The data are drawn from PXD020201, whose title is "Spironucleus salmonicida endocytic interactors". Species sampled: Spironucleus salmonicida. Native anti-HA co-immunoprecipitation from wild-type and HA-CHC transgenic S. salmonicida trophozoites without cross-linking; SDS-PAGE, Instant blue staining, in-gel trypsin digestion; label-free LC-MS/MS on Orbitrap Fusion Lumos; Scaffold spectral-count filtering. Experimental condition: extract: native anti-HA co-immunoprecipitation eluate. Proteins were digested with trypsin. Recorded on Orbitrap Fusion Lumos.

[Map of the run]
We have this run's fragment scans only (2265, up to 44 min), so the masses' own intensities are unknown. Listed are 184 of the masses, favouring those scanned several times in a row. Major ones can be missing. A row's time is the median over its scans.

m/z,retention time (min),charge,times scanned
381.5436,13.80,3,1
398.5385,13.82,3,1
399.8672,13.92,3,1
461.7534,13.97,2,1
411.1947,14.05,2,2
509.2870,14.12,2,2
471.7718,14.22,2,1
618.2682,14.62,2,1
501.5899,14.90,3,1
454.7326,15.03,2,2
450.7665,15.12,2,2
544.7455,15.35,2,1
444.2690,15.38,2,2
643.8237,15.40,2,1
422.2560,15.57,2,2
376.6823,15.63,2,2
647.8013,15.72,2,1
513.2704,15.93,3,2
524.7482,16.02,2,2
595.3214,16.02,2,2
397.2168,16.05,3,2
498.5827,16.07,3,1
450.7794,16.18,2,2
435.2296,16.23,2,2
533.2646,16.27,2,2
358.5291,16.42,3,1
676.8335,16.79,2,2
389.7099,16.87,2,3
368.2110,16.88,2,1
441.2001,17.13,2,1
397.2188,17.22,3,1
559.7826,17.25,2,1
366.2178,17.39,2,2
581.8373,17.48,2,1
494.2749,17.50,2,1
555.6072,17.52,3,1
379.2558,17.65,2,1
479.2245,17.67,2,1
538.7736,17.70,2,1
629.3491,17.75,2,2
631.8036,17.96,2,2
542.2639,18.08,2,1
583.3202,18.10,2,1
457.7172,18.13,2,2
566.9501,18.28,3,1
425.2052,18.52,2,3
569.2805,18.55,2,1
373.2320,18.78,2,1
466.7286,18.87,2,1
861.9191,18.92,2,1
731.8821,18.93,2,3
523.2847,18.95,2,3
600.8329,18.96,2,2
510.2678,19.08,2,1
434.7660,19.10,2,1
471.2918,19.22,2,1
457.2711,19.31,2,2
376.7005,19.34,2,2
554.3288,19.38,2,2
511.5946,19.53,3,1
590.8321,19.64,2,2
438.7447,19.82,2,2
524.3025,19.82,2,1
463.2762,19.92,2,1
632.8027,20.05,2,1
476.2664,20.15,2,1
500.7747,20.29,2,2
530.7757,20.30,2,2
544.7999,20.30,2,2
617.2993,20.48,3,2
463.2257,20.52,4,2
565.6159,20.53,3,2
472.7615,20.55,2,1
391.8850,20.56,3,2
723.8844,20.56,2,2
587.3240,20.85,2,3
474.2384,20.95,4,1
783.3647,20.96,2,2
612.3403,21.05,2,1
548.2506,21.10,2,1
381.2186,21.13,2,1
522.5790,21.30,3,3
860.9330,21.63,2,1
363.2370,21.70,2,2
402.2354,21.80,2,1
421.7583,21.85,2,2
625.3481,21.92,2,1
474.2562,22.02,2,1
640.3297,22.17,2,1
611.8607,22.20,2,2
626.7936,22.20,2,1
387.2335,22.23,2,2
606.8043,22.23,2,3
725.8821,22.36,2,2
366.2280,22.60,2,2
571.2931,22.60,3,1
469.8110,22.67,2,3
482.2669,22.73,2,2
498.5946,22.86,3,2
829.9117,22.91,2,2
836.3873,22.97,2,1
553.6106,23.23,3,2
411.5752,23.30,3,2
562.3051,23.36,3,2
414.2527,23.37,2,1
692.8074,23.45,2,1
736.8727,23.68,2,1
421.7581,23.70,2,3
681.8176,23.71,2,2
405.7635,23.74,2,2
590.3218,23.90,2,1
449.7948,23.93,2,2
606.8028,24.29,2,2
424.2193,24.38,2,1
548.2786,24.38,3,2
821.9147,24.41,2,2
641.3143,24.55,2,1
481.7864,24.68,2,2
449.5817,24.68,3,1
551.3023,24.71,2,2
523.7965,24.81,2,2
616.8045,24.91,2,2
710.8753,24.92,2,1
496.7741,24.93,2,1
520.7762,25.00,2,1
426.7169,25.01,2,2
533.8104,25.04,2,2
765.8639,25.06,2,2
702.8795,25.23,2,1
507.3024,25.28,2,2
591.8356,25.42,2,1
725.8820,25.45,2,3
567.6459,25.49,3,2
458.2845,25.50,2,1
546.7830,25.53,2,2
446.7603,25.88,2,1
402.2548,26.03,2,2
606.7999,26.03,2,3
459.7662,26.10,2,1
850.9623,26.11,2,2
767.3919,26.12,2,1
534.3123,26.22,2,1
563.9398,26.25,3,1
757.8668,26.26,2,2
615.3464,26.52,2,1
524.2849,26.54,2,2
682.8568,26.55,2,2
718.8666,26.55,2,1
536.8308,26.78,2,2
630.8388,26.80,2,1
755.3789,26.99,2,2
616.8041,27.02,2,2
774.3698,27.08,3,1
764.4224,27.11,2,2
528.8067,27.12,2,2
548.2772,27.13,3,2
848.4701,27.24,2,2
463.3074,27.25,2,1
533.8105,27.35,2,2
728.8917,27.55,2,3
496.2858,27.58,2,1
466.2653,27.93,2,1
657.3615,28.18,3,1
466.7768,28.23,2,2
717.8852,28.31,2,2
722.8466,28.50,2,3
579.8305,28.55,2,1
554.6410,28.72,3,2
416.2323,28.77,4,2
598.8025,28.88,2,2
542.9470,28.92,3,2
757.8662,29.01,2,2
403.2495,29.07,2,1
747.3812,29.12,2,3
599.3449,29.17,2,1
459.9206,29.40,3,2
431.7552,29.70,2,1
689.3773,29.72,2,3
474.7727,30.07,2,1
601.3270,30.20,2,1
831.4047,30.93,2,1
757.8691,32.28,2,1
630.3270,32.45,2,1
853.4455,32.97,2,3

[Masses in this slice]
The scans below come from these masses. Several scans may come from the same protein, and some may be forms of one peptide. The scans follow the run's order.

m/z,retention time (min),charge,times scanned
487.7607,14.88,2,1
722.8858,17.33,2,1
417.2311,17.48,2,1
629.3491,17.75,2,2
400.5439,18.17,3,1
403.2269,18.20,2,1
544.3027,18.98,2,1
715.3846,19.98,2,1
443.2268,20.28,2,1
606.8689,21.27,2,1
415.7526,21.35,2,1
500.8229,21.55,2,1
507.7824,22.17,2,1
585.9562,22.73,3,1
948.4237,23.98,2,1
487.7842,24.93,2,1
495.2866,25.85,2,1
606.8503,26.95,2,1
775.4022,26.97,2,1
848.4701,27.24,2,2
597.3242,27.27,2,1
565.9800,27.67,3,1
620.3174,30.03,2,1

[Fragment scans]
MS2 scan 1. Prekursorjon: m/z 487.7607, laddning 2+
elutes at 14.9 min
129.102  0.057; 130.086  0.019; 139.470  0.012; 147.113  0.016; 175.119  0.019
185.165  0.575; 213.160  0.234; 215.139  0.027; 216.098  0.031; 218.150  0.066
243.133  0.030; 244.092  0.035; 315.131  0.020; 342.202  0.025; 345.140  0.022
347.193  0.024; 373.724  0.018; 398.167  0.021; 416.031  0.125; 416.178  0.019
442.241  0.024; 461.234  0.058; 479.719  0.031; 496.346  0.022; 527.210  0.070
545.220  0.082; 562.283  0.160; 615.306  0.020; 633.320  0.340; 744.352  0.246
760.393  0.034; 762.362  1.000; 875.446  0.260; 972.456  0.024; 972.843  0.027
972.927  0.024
Call: VLEATNEAK (0.99)
Source protein: Outer-arm dynein gamma (SS50377_25678, A0A9P8RWI0)
Peak labels: y1 at 147.113, y2 at 218.150, y3 at 347.193, y4 at 461.234, y5 at 562.283, y6 at 633.320, y7 at 762.362, y8 at 875.446, b2 at 213.160, b3 at 342.202, y1-H2O at 129.102, y1-NH3 at 130.086, y6-H2O at 615.306, y7-H2O at 744.352, a2 at 185.165, internal-LE-CO at 215.139, internal-TN at 216.098, internal-LE at 243.133, internal-NE at 244.092, internal-NEA at 315.131, internal-TNE at 345.140, internal-EATN at 416.178

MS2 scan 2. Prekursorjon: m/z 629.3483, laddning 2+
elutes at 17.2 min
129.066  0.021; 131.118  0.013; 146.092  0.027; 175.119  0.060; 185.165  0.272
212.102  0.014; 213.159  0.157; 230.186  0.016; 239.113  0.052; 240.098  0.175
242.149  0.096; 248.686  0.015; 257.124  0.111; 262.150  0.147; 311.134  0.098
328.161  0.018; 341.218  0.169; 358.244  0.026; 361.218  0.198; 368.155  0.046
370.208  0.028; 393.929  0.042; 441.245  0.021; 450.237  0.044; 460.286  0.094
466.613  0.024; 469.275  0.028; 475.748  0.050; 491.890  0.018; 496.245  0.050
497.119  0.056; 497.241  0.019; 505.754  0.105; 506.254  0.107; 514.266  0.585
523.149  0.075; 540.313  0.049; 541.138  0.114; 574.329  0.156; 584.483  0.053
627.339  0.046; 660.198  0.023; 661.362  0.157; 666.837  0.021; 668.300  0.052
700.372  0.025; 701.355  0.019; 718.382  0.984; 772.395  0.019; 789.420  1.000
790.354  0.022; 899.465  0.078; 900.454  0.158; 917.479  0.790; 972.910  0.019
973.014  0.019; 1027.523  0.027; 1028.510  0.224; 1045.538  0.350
Call: VLQQAGSNVVSR (0.99)
Source protein: Outer-arm dynein gamma (SS50377_25678, A0A9P8RWI0)
Peak labels: y1 at 175.119, y2 at 262.150, y3 at 361.218, y4 at 460.286, y5 at 574.329, y6 at 661.362, y7 at 718.382, y8 at 789.420, y9 at 917.479, y10 at 1045.538, b2 at 213.159, b3 at 341.218, b4 at 469.275, b5 at 540.313, y7-H2O at 700.372, y7-NH3 at 701.355, y8-NH3 at 772.395, y9-H2O at 899.465, y9-NH3 at 900.454, y9-H2O(2+) at 450.237, y10-H2O at 1027.523, y10-NH3 at 1028.510, y10-H2O(2+) at 514.266, a2 at 185.165, internal-AG at 129.066, internal-LQ at 242.149, internal-QQ at 257.124, internal-QQA at 328.161, internal-LQQ at 370.208, internal-LQQA at 441.245

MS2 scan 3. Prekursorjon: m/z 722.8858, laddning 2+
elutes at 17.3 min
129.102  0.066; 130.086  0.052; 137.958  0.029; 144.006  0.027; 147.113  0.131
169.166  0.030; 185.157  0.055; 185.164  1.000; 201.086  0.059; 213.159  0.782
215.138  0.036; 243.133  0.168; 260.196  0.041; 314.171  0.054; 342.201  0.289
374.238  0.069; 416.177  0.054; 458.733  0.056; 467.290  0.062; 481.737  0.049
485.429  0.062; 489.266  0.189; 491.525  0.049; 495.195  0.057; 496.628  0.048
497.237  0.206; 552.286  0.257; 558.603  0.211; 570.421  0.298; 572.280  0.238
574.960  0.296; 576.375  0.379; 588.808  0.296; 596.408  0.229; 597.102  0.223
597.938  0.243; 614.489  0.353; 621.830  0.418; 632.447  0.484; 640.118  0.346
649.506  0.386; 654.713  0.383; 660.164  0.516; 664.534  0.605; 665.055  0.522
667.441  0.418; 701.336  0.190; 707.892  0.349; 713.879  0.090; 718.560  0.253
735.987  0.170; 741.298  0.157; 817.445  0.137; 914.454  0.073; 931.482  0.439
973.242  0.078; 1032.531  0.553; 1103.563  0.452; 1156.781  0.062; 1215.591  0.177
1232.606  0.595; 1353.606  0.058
Relative to scan 1, the neutral mass is about 470.25 Da heavier. Shared peaks include scan 1's b2, b3 and y1. Shifted by that mass: that scan's y3 to 817.445 (y7 here), y4 to 931.482 (y8 here), y5 to 1032.531 (y9 here), y6 to 1103.563 (y10 here), y7 to 1232.606 (y11 here).
Call: VLEATNEAKDNLK (0.99)
Source protein: Outer-arm dynein gamma (SS50377_25678, A0A9P8RWI0)
Peak labels: y1 at 147.113, y2 at 260.196, y3 at 374.238, y4 at 489.266, y7 at 817.445, y8 at 931.482, y9 at 1032.531, y10 at 1103.563, y10(2+) at 552.286, y11 at 1232.606, b2 at 213.159, b3 at 342.201, y1-H2O at 129.102, y1-NH3 at 130.086, y8-NH3 at 914.454, y11-NH3 at 1215.591, a2 at 185.164, p-H2O(2+) at 713.879, internal-LEA at 314.171, internal-EATN at 416.177

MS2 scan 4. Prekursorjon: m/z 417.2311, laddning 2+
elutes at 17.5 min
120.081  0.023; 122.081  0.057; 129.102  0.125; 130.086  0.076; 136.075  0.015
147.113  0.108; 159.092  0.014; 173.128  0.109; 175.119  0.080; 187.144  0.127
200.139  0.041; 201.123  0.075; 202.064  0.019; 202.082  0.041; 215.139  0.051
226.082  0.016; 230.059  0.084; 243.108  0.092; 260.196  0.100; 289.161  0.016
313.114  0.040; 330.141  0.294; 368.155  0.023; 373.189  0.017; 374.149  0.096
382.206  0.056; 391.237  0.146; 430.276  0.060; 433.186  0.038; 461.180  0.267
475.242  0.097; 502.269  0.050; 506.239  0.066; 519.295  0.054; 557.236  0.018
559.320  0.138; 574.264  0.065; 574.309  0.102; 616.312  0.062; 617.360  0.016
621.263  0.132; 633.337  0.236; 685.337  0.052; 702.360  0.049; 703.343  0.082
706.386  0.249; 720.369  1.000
Call: ISNQMIK (0.99)
Source protein: Outer-arm dynein gamma (SS50377_25678, A0A9P8RWI0)
Peak labels: y1 at 147.113, y2 at 260.196, y3 at 391.237, y4 at 519.295, y5 at 633.337, y6 at 720.369, b2 at 201.123, b5 at 574.264, y1-H2O at 129.102, y1-NH3 at 130.086, y4-NH3 at 502.269, y5-NH3 at 616.312, y6-H2O at 702.360, y6-NH3 at 703.343, b5-NH3 at 557.236, a2 at 173.128, internal-SN at 202.082, internal-NQ at 243.108, internal-SNQ at 330.141, internal-QMI at 373.189, internal-NQM at 374.149, internal-SNQM at 461.180

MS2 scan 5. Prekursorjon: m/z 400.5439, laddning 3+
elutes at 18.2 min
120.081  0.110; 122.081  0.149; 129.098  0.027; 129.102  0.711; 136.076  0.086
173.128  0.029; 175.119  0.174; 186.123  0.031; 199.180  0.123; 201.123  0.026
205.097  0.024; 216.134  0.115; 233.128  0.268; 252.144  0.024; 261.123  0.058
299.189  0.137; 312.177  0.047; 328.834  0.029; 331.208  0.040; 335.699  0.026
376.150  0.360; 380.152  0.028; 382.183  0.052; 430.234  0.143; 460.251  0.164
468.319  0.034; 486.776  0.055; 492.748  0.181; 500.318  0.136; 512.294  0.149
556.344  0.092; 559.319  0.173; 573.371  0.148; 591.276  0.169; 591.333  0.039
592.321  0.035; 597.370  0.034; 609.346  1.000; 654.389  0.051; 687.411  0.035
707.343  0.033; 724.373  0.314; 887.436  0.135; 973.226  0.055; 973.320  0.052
Call: SKPYDPLSHR (0.99)
Source protein: Outer-arm dynein gamma (SS50377_25678, A0A9P8RWI0)
Peak labels: y1 at 175.119, y2 at 312.177, y4 at 512.294, y5 at 609.346, y6 at 724.373, y7 at 887.436, y8(2+) at 492.748, y8(3+) at 328.834, b2 at 216.134, b5 at 591.276, y3-NH3 at 382.183, y5-H2O at 591.333, y5-NH3 at 592.321, y6-NH3 at 707.343, internal-LS-CO at 173.128, internal-LS at 201.123, internal-PY-CO at 233.128, internal-PY at 261.123, internal-PYD at 376.150, imm Y at 136.076

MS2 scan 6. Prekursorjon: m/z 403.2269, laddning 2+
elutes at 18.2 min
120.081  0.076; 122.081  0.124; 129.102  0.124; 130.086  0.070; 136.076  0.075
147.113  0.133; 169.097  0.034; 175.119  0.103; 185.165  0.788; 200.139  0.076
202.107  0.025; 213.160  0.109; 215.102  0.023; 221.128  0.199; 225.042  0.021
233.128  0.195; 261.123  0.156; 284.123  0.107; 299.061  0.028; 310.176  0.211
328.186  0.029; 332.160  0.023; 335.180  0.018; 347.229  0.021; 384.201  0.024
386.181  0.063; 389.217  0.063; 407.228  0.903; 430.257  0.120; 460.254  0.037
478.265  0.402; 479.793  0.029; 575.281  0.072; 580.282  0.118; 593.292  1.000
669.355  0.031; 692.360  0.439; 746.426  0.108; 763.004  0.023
Call: LVDAPYK (0.99)
Source protein: a variant or close relative of Outer-arm dynein gamma (SS50377_25678, A0A9P8RWI0)
Peak labels: y1 at 147.113, y2 at 310.176, y3 at 407.228, y4 at 478.265, y5 at 593.292, y6 at 692.360, b2 at 213.160, b3 at 328.186, y1-H2O at 129.102, y1-NH3 at 130.086, y3-H2O at 389.217, y4-H2O at 460.254, y5-H2O at 575.281, a2 at 185.165, internal-AP at 169.097, internal-VD at 215.102, internal-PY-CO at 233.128, internal-PY at 261.123, internal-DAP at 284.123, internal-APY at 332.160, imm Y at 136.076

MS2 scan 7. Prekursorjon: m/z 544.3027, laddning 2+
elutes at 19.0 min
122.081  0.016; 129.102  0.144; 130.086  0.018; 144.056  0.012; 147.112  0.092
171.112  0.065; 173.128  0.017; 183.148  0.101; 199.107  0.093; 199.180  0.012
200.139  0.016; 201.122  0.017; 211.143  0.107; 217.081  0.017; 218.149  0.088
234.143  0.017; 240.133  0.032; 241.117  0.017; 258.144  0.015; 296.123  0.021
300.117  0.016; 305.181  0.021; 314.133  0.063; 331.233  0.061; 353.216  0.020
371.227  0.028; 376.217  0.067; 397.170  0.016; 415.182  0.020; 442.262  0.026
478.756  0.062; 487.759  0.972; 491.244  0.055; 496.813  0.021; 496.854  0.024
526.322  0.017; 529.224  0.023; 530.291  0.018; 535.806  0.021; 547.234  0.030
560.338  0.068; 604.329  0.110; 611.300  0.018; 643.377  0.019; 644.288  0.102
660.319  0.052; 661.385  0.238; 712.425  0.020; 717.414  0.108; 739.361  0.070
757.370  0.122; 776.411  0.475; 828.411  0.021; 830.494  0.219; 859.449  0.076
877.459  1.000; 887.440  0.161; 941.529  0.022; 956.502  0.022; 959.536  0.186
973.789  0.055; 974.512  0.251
Call: LPTDTTQIAK (0.99)
Source protein: Outer-arm dynein gamma (SS50377_25678, A0A9P8RWI0)
Peak labels: y1 at 147.112, y2 at 218.149, y3 at 331.233, y5 at 560.338, y6 at 661.385, y7 at 776.411, y8 at 877.459, y9 at 974.512, y9(2+) at 487.759, b2 at 211.143, b7 at 757.370, y1-H2O at 129.102, y1-NH3 at 130.086, y2-H2O at 200.139, y2-NH3 at 201.122, y4-NH3 at 442.262, y6-H2O at 643.377, y8-H2O at 859.449, y9-H2O at 956.502, y9-H2O(2+) at 478.756, b6-H2O at 611.300, b7-H2O at 739.361, a2 at 183.148, internal-PT-CO at 171.112, internal-PT at 199.107, internal-TD at 217.081, internal-PTD-H2O at 296.123, internal-PTD at 314.133, internal-PTDT at 415.182, internal-PTDTTQ at 644.288

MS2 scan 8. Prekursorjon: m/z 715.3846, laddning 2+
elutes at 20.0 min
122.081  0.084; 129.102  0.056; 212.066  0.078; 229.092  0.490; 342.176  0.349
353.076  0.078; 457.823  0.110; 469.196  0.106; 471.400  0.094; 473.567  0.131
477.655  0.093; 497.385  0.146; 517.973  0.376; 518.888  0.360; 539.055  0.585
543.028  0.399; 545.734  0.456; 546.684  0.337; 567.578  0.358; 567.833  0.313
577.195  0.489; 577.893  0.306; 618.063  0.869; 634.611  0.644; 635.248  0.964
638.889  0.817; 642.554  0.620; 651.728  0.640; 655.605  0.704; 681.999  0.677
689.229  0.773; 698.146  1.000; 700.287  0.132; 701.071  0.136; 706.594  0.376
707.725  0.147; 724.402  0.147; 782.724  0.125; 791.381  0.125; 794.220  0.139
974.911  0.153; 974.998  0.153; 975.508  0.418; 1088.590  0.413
Call: NNIIALNDKTGEK (0.90)
Source protein: a variant or close relative of Outer-arm dynein gamma (SS50377_25678, A0A9P8RWI0)
Peak labels: y7 at 791.381, y9 at 975.508, y10 at 1088.590, b2 at 229.092, b3 at 342.176, y1-H2O at 129.102, b2-NH3 at 212.066

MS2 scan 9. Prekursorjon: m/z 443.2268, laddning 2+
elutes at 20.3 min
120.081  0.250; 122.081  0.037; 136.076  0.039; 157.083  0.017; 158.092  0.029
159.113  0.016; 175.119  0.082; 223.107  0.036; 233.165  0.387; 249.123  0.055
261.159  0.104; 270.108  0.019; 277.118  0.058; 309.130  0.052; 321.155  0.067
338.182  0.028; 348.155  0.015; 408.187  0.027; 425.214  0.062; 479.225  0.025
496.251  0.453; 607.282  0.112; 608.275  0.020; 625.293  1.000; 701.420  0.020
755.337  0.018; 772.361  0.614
Call: IFEASYR (0.99)
Source protein: Outer-arm dynein gamma (SS50377_25678, A0A9P8RWI0)
Peak labels: y1 at 175.119, y2 at 338.182, y3 at 425.214, y4 at 496.251, y5 at 625.293, y6 at 772.361, b2 at 261.159, y1-NH3 at 158.092, y2-NH3 at 321.155, y3-NH3 at 408.187, y4-NH3 at 479.225, y5-H2O at 607.282, y6-NH3 at 755.337, a2 at 233.165, internal-FE-CO at 249.123, internal-FE at 277.118, internal-FEA at 348.155, imm F at 120.081, imm Y at 136.076

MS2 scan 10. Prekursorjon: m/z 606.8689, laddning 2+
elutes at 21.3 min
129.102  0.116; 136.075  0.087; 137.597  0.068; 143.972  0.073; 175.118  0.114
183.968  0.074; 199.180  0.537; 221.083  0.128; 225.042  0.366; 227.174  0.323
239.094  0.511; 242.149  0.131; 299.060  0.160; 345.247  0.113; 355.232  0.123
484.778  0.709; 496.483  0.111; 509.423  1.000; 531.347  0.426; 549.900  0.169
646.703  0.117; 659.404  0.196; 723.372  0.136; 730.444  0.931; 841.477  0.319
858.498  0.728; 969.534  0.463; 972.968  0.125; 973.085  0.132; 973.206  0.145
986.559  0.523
Call: ILQQAQSVVVK (0.99)
Source protein: a variant or close relative of Outer-arm dynein gamma (SS50377_25678, A0A9P8RWI0)
Peak labels: y3 at 345.247, y5 at 531.347, y6 at 659.404, y7 at 730.444, y8 at 858.498, y9 at 986.559, b2 at 227.174, b3 at 355.232, y1-H2O at 129.102, y8-NH3 at 841.477, y9-NH3 at 969.534, y9-H2O(2+) at 484.778, a2 at 199.180, internal-LQ at 242.149

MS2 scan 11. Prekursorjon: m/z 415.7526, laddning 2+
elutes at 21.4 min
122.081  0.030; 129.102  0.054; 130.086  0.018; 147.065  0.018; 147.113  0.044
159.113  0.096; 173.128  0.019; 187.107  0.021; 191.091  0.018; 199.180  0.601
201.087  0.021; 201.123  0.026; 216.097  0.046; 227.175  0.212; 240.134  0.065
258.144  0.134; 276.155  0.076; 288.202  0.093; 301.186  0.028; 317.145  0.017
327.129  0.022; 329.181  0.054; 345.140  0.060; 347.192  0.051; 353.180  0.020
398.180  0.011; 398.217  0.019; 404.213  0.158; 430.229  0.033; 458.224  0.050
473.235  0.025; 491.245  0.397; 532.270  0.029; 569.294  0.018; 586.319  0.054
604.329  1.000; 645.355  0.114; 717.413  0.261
Call: LLLSGAEK (0.99)
Source protein: Outer-arm dynein gamma (SS50377_25678, A0A9P8RWI0)
Peak labels: y1 at 147.113, y2 at 276.155, y3 at 347.192, y4 at 404.213, y5 at 491.245, y6 at 604.329, y7 at 717.413, b2 at 227.175, y1-H2O at 129.102, y1-NH3 at 130.086, y2-H2O at 258.144, y3-H2O at 329.181, y5-H2O at 473.235, y6-H2O at 586.319, a2 at 199.180, internal-LS-CO at 173.128, internal-AE at 201.087, internal-LS at 201.123, internal-SGA at 216.097, internal-SGAE at 345.140

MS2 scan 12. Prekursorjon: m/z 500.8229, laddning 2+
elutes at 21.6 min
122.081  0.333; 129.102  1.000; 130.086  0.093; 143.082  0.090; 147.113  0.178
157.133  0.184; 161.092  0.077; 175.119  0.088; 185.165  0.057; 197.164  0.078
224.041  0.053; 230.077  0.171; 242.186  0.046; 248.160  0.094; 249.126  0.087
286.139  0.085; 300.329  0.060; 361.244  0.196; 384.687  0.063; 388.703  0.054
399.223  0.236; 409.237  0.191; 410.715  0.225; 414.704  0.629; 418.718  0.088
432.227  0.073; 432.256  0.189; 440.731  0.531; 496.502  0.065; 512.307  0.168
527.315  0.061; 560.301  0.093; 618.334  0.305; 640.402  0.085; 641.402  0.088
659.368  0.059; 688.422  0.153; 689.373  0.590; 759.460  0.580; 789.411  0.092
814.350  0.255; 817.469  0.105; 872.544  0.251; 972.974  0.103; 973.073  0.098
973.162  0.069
Call: KIADVIITK (0.99)
Source protein: Outer-arm dynein gamma (SS50377_25678, A0A9P8RWI0)
Peak labels: y1 at 147.113, y2 at 248.160, y3 at 361.244, y6 at 688.422, y7 at 759.460, y8 at 872.544, b2 at 242.186, b5 at 527.315, b6 at 640.402, y1-H2O at 129.102, y1-NH3 at 130.086, internal-ADV at 286.139, internal-IADV at 399.223
Further peaks fit a co-eluting peptide: ALKAWSVAR (2+, m/z 501.30): y1 at 175.119, y4 at 432.256, y5 at 618.334, y6 at 689.373, y7 at 817.469

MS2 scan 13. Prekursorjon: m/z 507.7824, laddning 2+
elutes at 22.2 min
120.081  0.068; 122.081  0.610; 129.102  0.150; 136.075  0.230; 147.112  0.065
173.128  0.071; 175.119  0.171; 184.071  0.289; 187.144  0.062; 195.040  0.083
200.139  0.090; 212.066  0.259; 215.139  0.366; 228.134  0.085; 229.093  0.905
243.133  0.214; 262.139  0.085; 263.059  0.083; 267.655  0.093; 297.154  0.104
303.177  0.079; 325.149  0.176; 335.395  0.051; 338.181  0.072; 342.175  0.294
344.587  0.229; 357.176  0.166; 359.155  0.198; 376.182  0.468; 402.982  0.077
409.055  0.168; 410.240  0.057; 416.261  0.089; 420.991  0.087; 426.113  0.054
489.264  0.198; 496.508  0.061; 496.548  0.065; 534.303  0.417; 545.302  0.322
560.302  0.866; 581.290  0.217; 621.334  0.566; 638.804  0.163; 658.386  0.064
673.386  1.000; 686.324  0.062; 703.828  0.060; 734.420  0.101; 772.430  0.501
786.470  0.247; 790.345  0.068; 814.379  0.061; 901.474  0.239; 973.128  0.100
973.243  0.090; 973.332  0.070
Against scan 8, this peptide measures about 415.20 Da lighter. The peaks in common include scan 8's b2 and b3. Moved by the same mass: scan 8's y7 to 376.182 (y3 here), y9 to 560.302 (y5 here), y10 to 673.386 (y6 here).
Call: NNIIALNDK (0.99)
Source protein: a variant or close relative of Outer-arm dynein gamma (SS50377_25678, A0A9P8RWI0)
Peak labels: y1 at 147.112, y2 at 262.139, y3 at 376.182, y4 at 489.264, y5 at 560.302, y6 at 673.386, y7 at 786.470, b2 at 229.093, b3 at 342.175, y1-H2O at 129.102, y3-NH3 at 359.155, b2-NH3 at 212.066, b3-NH3 at 325.149, internal-NI-CO at 200.139, internal-NI at 228.134

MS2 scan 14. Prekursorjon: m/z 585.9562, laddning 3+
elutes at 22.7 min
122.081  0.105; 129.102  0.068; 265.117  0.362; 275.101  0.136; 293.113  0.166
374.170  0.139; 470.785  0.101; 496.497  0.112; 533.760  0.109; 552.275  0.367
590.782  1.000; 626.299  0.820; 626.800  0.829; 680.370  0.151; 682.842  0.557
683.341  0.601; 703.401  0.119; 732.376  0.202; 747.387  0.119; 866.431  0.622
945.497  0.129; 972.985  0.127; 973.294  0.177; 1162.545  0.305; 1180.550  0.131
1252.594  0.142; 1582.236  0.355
Call: EYVLAGGAEGEKFTER (0.99)
Source protein: Outer-arm dynein gamma (SS50377_25678, A0A9P8RWI0)
Peak labels: y4 at 552.275, y5 at 680.370, y7 at 866.431, y9(2+) at 533.760, y11 at 1180.550, y11(2+) at 590.782, y12(2+) at 626.299, y13(2+) at 682.842, y14(2+) at 732.376, b2 at 293.113, y11-H2O at 1162.545, b2-H2O at 275.101, b3-H2O at 374.170, a2 at 265.117, y12(2+) 13C at 626.800, y13(2+) 13C at 683.341

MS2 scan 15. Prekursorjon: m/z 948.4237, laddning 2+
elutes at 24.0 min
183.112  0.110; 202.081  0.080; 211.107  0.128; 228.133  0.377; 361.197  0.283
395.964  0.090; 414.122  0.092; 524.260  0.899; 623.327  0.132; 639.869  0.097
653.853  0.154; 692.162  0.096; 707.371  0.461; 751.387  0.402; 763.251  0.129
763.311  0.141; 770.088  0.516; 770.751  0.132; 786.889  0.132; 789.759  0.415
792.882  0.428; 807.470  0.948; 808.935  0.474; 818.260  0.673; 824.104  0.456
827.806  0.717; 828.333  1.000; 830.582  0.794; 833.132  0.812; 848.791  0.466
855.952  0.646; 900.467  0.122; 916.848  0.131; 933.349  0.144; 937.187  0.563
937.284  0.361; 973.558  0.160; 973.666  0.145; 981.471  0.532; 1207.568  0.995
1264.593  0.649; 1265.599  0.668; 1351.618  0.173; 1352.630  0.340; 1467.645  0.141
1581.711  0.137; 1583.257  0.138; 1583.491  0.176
Call: INSDDSGPETEQVYWR (0.99)
Source protein: a variant or close relative of Outer-arm dynein gamma (SS50377_25678, A0A9P8RWI0)
Peak labels: y2 at 361.197, y3 at 524.260, y4 at 623.327, y5 at 751.387, y7 at 981.471, y9 at 1207.568, y10 at 1264.593, y11 at 1351.618, b2 at 228.133, b2-NH3 at 211.107, y10 13C at 1265.599

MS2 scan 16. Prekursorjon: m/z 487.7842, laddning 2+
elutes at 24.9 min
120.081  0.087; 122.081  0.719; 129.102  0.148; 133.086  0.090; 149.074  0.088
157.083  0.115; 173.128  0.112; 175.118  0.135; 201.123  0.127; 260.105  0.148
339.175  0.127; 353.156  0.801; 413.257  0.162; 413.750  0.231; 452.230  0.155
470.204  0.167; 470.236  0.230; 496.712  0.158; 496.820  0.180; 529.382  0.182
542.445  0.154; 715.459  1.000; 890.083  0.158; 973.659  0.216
Call: MQWLIKR (0.60)
Source protein: Outer-arm dynein gamma (SS50377_25678, A0A9P8RWI0), if the peptide is right
Peak labels: y1 at 175.118, y4 at 529.382, y5 at 715.459, b2 at 260.105, y6-NH3(2+) at 413.750, internal-WLI at 413.257

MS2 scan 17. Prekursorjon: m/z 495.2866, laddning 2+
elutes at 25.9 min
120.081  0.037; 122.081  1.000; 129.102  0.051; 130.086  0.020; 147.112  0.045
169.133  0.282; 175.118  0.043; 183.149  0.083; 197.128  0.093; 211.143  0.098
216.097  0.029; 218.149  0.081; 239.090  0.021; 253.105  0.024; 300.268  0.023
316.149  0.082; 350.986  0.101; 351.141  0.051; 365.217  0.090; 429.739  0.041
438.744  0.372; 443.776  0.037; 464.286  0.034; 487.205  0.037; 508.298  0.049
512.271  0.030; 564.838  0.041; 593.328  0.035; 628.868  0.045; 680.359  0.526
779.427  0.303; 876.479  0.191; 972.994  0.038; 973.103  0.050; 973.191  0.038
Call: LPVSEVFAK (0.99)
Source protein: Outer-arm dynein gamma (SS50377_25678, A0A9P8RWI0)
Peak labels: y1 at 147.112, y2 at 218.149, y3 at 365.217, y4 at 464.286, y5 at 593.328, y6 at 680.359, y7 at 779.427, y8 at 876.479, y8(2+) at 438.744, b2 at 211.143, y1-H2O at 129.102, y1-NH3 at 130.086, y8-H2O(2+) at 429.739, a2 at 183.149, internal-PV-CO at 169.133, internal-PV at 197.128, internal-VSE at 316.149, internal-PVSEV at 512.271, imm F at 120.081

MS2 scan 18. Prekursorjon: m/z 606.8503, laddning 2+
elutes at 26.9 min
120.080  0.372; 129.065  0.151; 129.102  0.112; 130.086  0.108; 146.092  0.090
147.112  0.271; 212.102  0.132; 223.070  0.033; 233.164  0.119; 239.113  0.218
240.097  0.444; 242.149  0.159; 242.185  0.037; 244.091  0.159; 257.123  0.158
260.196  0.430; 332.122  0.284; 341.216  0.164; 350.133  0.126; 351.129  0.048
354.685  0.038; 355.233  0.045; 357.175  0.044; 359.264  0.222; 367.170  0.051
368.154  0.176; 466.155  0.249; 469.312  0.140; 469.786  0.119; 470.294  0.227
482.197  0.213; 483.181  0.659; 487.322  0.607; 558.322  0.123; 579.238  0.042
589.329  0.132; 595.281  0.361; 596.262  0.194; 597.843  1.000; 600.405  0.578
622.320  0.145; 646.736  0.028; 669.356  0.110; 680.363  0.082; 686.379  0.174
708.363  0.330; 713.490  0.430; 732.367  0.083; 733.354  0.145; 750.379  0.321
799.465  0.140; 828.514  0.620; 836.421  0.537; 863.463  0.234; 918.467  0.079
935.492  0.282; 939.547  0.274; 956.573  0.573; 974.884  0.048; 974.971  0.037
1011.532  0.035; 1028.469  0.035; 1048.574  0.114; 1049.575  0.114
Call: QQQDLIQVLK (0.50); or QQQDLLQVLK (0.50)
Source protein: Outer-arm dynein gamma (SS50377_25678, A0A9P8RWI0)
Peak labels, assuming the first: y1 at 147.112, y2 at 260.196, y3 at 359.264, y4 at 487.322, y5 at 600.405, y6 at 713.490, y7 at 828.514, y8 at 956.573, b2 at 257.123, y1-H2O at 129.102, y1-NH3 at 130.086, y2-H2O at 242.185, y4-H2O at 469.312, y4-NH3 at 470.294, y8-NH3 at 939.547, y8-H2O(2+) at 469.786, b2-H2O at 239.113, b2-NH3 at 240.097, b3-H2O at 367.170, b3-NH3 at 368.154, b4-H2O at 482.197, b4-NH3 at 483.181, b5-H2O at 595.281, b5-NH3 at 596.262, b6-H2O at 708.363, b7-H2O at 836.421, b8-H2O at 935.492, b9-H2O at 1048.574, p-H2O(2+) at 597.843, internal-IQ at 242.149, internal-QD at 244.091, internal-IQV at 341.216, internal-LIQ at 355.233, internal-QDL at 357.175, b9-H2O 13C at 1049.575
Further peaks fit a co-eluting peptide: DSFIQNM[Oxidation]TLK (2+, m/z 606.80): b3 at 350.133, y5 at 622.320, y6 at 750.379, y7 at 863.463

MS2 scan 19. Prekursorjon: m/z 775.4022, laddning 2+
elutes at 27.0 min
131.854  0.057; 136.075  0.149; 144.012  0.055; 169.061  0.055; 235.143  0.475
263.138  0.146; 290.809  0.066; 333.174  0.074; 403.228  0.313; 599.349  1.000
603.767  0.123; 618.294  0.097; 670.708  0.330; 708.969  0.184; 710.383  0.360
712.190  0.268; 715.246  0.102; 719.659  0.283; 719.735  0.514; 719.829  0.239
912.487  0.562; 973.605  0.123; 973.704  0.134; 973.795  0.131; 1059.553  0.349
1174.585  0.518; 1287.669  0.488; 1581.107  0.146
Call: YVLDFGQQPVGQAK (0.90)
Source protein: Uncharacterized protein (SS50377_11287, V6M5R3)
Peak labels: y4 at 403.228, y6 at 599.349, y9 at 912.487, y10 at 1059.553, y11 at 1174.585, y12 at 1287.669, b2 at 263.138, y7-NH3 at 710.383, a2 at 235.143, imm Y at 136.075

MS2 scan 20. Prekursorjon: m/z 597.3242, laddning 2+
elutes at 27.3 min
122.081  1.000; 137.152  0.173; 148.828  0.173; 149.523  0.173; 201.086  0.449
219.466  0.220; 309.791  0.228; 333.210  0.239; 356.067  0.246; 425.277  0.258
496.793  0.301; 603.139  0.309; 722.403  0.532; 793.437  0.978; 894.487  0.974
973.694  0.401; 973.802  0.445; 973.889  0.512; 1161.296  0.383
Call: EAVTAFEIVSK (0.99)
Source protein: Dpy-30 motif-containing protein (SS50377_16446, V6LSQ8)
Peak labels: y3 at 333.210, y6 at 722.403, y7 at 793.437, y8 at 894.487, b2 at 201.086

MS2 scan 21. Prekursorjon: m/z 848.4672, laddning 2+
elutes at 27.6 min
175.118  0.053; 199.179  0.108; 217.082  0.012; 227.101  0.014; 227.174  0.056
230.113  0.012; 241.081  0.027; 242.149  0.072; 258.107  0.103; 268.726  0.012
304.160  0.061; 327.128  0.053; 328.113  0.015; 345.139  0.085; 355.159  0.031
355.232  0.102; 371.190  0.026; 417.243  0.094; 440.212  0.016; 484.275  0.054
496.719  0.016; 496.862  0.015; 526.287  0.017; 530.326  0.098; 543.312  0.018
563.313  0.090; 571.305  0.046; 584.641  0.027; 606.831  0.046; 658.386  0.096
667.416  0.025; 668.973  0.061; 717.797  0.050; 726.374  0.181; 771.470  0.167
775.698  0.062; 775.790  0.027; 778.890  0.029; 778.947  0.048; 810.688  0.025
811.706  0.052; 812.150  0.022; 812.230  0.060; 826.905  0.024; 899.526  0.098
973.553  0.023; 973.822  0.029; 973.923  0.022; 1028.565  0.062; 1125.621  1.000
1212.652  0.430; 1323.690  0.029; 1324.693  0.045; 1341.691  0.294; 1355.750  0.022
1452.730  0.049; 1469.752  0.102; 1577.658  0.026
Call: LLQESPEQLQIIER (0.99)
Source protein: Outer-arm dynein gamma (SS50377_25678, A0A9P8RWI0)
Peak labels: y1 at 175.118, y2 at 304.160, y3 at 417.243, y4 at 530.326, y5 at 658.386, y6 at 771.470, y7 at 899.526, y8 at 1028.565, y9 at 1125.621, y9(2+) at 563.313, y10 at 1212.652, y10(2+) at 606.831, y11 at 1341.691, y12 at 1469.752, b2 at 227.174, b3 at 355.232, b4 at 484.275, b5 at 571.305, y11-H2O at 1323.690, y12-NH3 at 1452.730, y12-H2O(2+) at 726.374, a2 at 199.179, a5 at 543.312, internal-ES at 217.082, internal-PE at 227.101, internal-QE-CO at 230.113, internal-LQ at 242.149, internal-QE at 258.107, internal-QES-H2O at 327.128, internal-QES at 345.139, internal-PEQ at 355.159, internal-LQE at 371.190, y11-H2O 13C at 1324.693

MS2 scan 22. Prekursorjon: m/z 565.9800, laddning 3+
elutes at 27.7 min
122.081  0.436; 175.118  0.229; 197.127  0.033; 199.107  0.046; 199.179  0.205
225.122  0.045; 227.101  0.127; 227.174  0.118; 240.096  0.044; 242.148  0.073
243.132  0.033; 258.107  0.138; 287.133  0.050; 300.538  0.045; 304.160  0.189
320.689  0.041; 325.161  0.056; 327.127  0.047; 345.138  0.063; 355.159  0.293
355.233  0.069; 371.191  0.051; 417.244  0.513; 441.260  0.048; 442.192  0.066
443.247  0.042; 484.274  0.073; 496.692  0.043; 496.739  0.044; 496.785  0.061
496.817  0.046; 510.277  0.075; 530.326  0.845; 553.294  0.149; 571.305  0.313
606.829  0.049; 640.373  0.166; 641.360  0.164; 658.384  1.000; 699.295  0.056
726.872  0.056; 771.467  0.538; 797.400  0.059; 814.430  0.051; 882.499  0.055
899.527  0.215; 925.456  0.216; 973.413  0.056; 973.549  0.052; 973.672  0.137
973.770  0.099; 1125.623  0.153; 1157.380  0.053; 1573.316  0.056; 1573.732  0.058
The same neutral mass as scan 21, in a different charge state and at about the same time. The peaks in common include that scan's y2, y3, y4, y5, y6, y7, y9 and y10(2+).
Call: LLQESPEQLQIIER (0.99)
Source protein: Outer-arm dynein gamma (SS50377_25678, A0A9P8RWI0)
Peak labels: y1 at 175.118, y2 at 304.160, y3 at 417.244, y4 at 530.326, y5 at 658.384, y6 at 771.467, y7 at 899.527, y9 at 1125.623, y10(2+) at 606.829, b2 at 227.174, b3 at 355.233, b4 at 484.274, b5 at 571.305, b7 at 797.400, b8 at 925.456, y2-NH3 at 287.133, y5-H2O at 640.373, y5-NH3 at 641.360, y5-H2O(2+) at 320.689, y7-NH3 at 882.499, y7-H2O(2+) at 441.260, y12-NH3(2+) at 726.872, b5-H2O at 553.294, a2 at 199.179, internal-PE-CO at 199.107, internal-IE-H2O at 225.122, internal-PE at 227.101, internal-QE-H2O at 240.096, internal-LQ at 242.148, internal-IE at 243.132, internal-QE at 258.107, internal-QES-H2O at 327.127, internal-QES at 345.138, internal-PEQ at 355.159, internal-LQE at 371.191, internal-QESP at 442.192

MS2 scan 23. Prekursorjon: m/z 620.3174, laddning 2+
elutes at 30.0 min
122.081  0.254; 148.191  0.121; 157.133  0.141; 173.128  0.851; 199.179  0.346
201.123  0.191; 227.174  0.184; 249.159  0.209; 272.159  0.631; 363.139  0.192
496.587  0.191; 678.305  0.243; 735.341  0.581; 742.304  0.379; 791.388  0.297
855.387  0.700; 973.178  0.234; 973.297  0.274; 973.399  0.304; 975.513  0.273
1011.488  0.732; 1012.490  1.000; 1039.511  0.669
Call: SIALLFM[Oxidation]DGEK (0.90)
Source protein: Outer-arm dynein gamma (SS50377_25678, A0A9P8RWI0)
Peak labels: y6 at 742.304, y7 at 855.387, y9 at 1039.511, b2 at 201.123, b3 at 272.159, y6-CH4SO at 678.305, y6-NH3(2+) at 363.139, y7-CH4SO at 791.388, y9-CH4SO at 975.513, a2 at 173.128, internal-LL-CO at 199.179, internal-LL at 227.174

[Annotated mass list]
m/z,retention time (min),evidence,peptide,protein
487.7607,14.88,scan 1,VLEATNEAK,Outer-arm dynein gamma (A0A9P8RWI0)
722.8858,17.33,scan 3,VLEATNEAKDNLK,Outer-arm dynein gamma (A0A9P8RWI0)
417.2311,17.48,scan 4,ISNQMIK,Outer-arm dynein gamma (A0A9P8RWI0)
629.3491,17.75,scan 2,VLQQAGSNVVSR,Outer-arm dynein gamma (A0A9P8RWI0)
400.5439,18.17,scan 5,SKPYDPLSHR,Outer-arm dynein gamma (A0A9P8RWI0)
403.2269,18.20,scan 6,LVDAPYK,a variant or close relative of Outer-arm dynein gamma (A0A9P8RWI0)
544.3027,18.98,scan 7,LPTDTTQIAK,Outer-arm dynein gamma (A0A9P8RWI0)
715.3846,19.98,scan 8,NNIIALNDKTGEK,a variant or close relative of Outer-arm dynein gamma (A0A9P8RWI0)
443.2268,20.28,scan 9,IFEASYR,Outer-arm dynein gamma (A0A9P8RWI0)
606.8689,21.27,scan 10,ILQQAQSVVVK,a variant or close relative of Outer-arm dynein gamma (A0A9P8RWI0)
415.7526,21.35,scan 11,LLLSGAEK,Outer-arm dynein gamma (A0A9P8RWI0)
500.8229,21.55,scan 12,KIADVIITK,Outer-arm dynein gamma (A0A9P8RWI0)
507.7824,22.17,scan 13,NNIIALNDK,a variant or close relative of Outer-arm dynein gamma (A0A9P8RWI0)
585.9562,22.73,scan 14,EYVLAGGAEGEKFTER,Outer-arm dynein gamma (A0A9P8RWI0)
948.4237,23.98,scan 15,INSDDSGPETEQVYWR,a variant or close relative of Outer-arm dynein gamma (A0A9P8RWI0)
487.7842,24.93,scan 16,MQWLIKR (uncertain),"Outer-arm dynein gamma (A0A9P8RWI0), if the peptide is right"
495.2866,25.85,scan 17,LPVSEVFAK,Outer-arm dynein gamma (A0A9P8RWI0)
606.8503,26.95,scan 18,QQQDLIQVLK (I or L uncertain),Outer-arm dynein gamma (A0A9P8RWI0)
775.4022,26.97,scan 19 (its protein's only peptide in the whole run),YVLDFGQQPVGQAK,Uncharacterized protein (V6M5R3) (rests on one peptide)
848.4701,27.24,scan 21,LLQESPEQLQIIER,Outer-arm dynein gamma (A0A9P8RWI0)
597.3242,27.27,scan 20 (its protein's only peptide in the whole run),EAVTAFEIVSK,Dpy-30 motif-containing protein (V6LSQ8) (rests on one peptide)
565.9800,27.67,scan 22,LLQESPEQLQIIER,Outer-arm dynein gamma (A0A9P8RWI0)
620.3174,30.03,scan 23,SIALLFM[Oxidation]DGEK,Outer-arm dynein gamma (A0A9P8RWI0)

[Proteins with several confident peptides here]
- Scans 1, 2, 3, 4, 5, 6, 7, 8, 9, 10, 11, 12, 13, 14, 15, 17, 18, 21, 22 and 23: 19 peptides of Outer-arm dynein gamma (SS50377_25678, A0A9P8RWI0) or of its close relatives. Scan 16 may belong here too.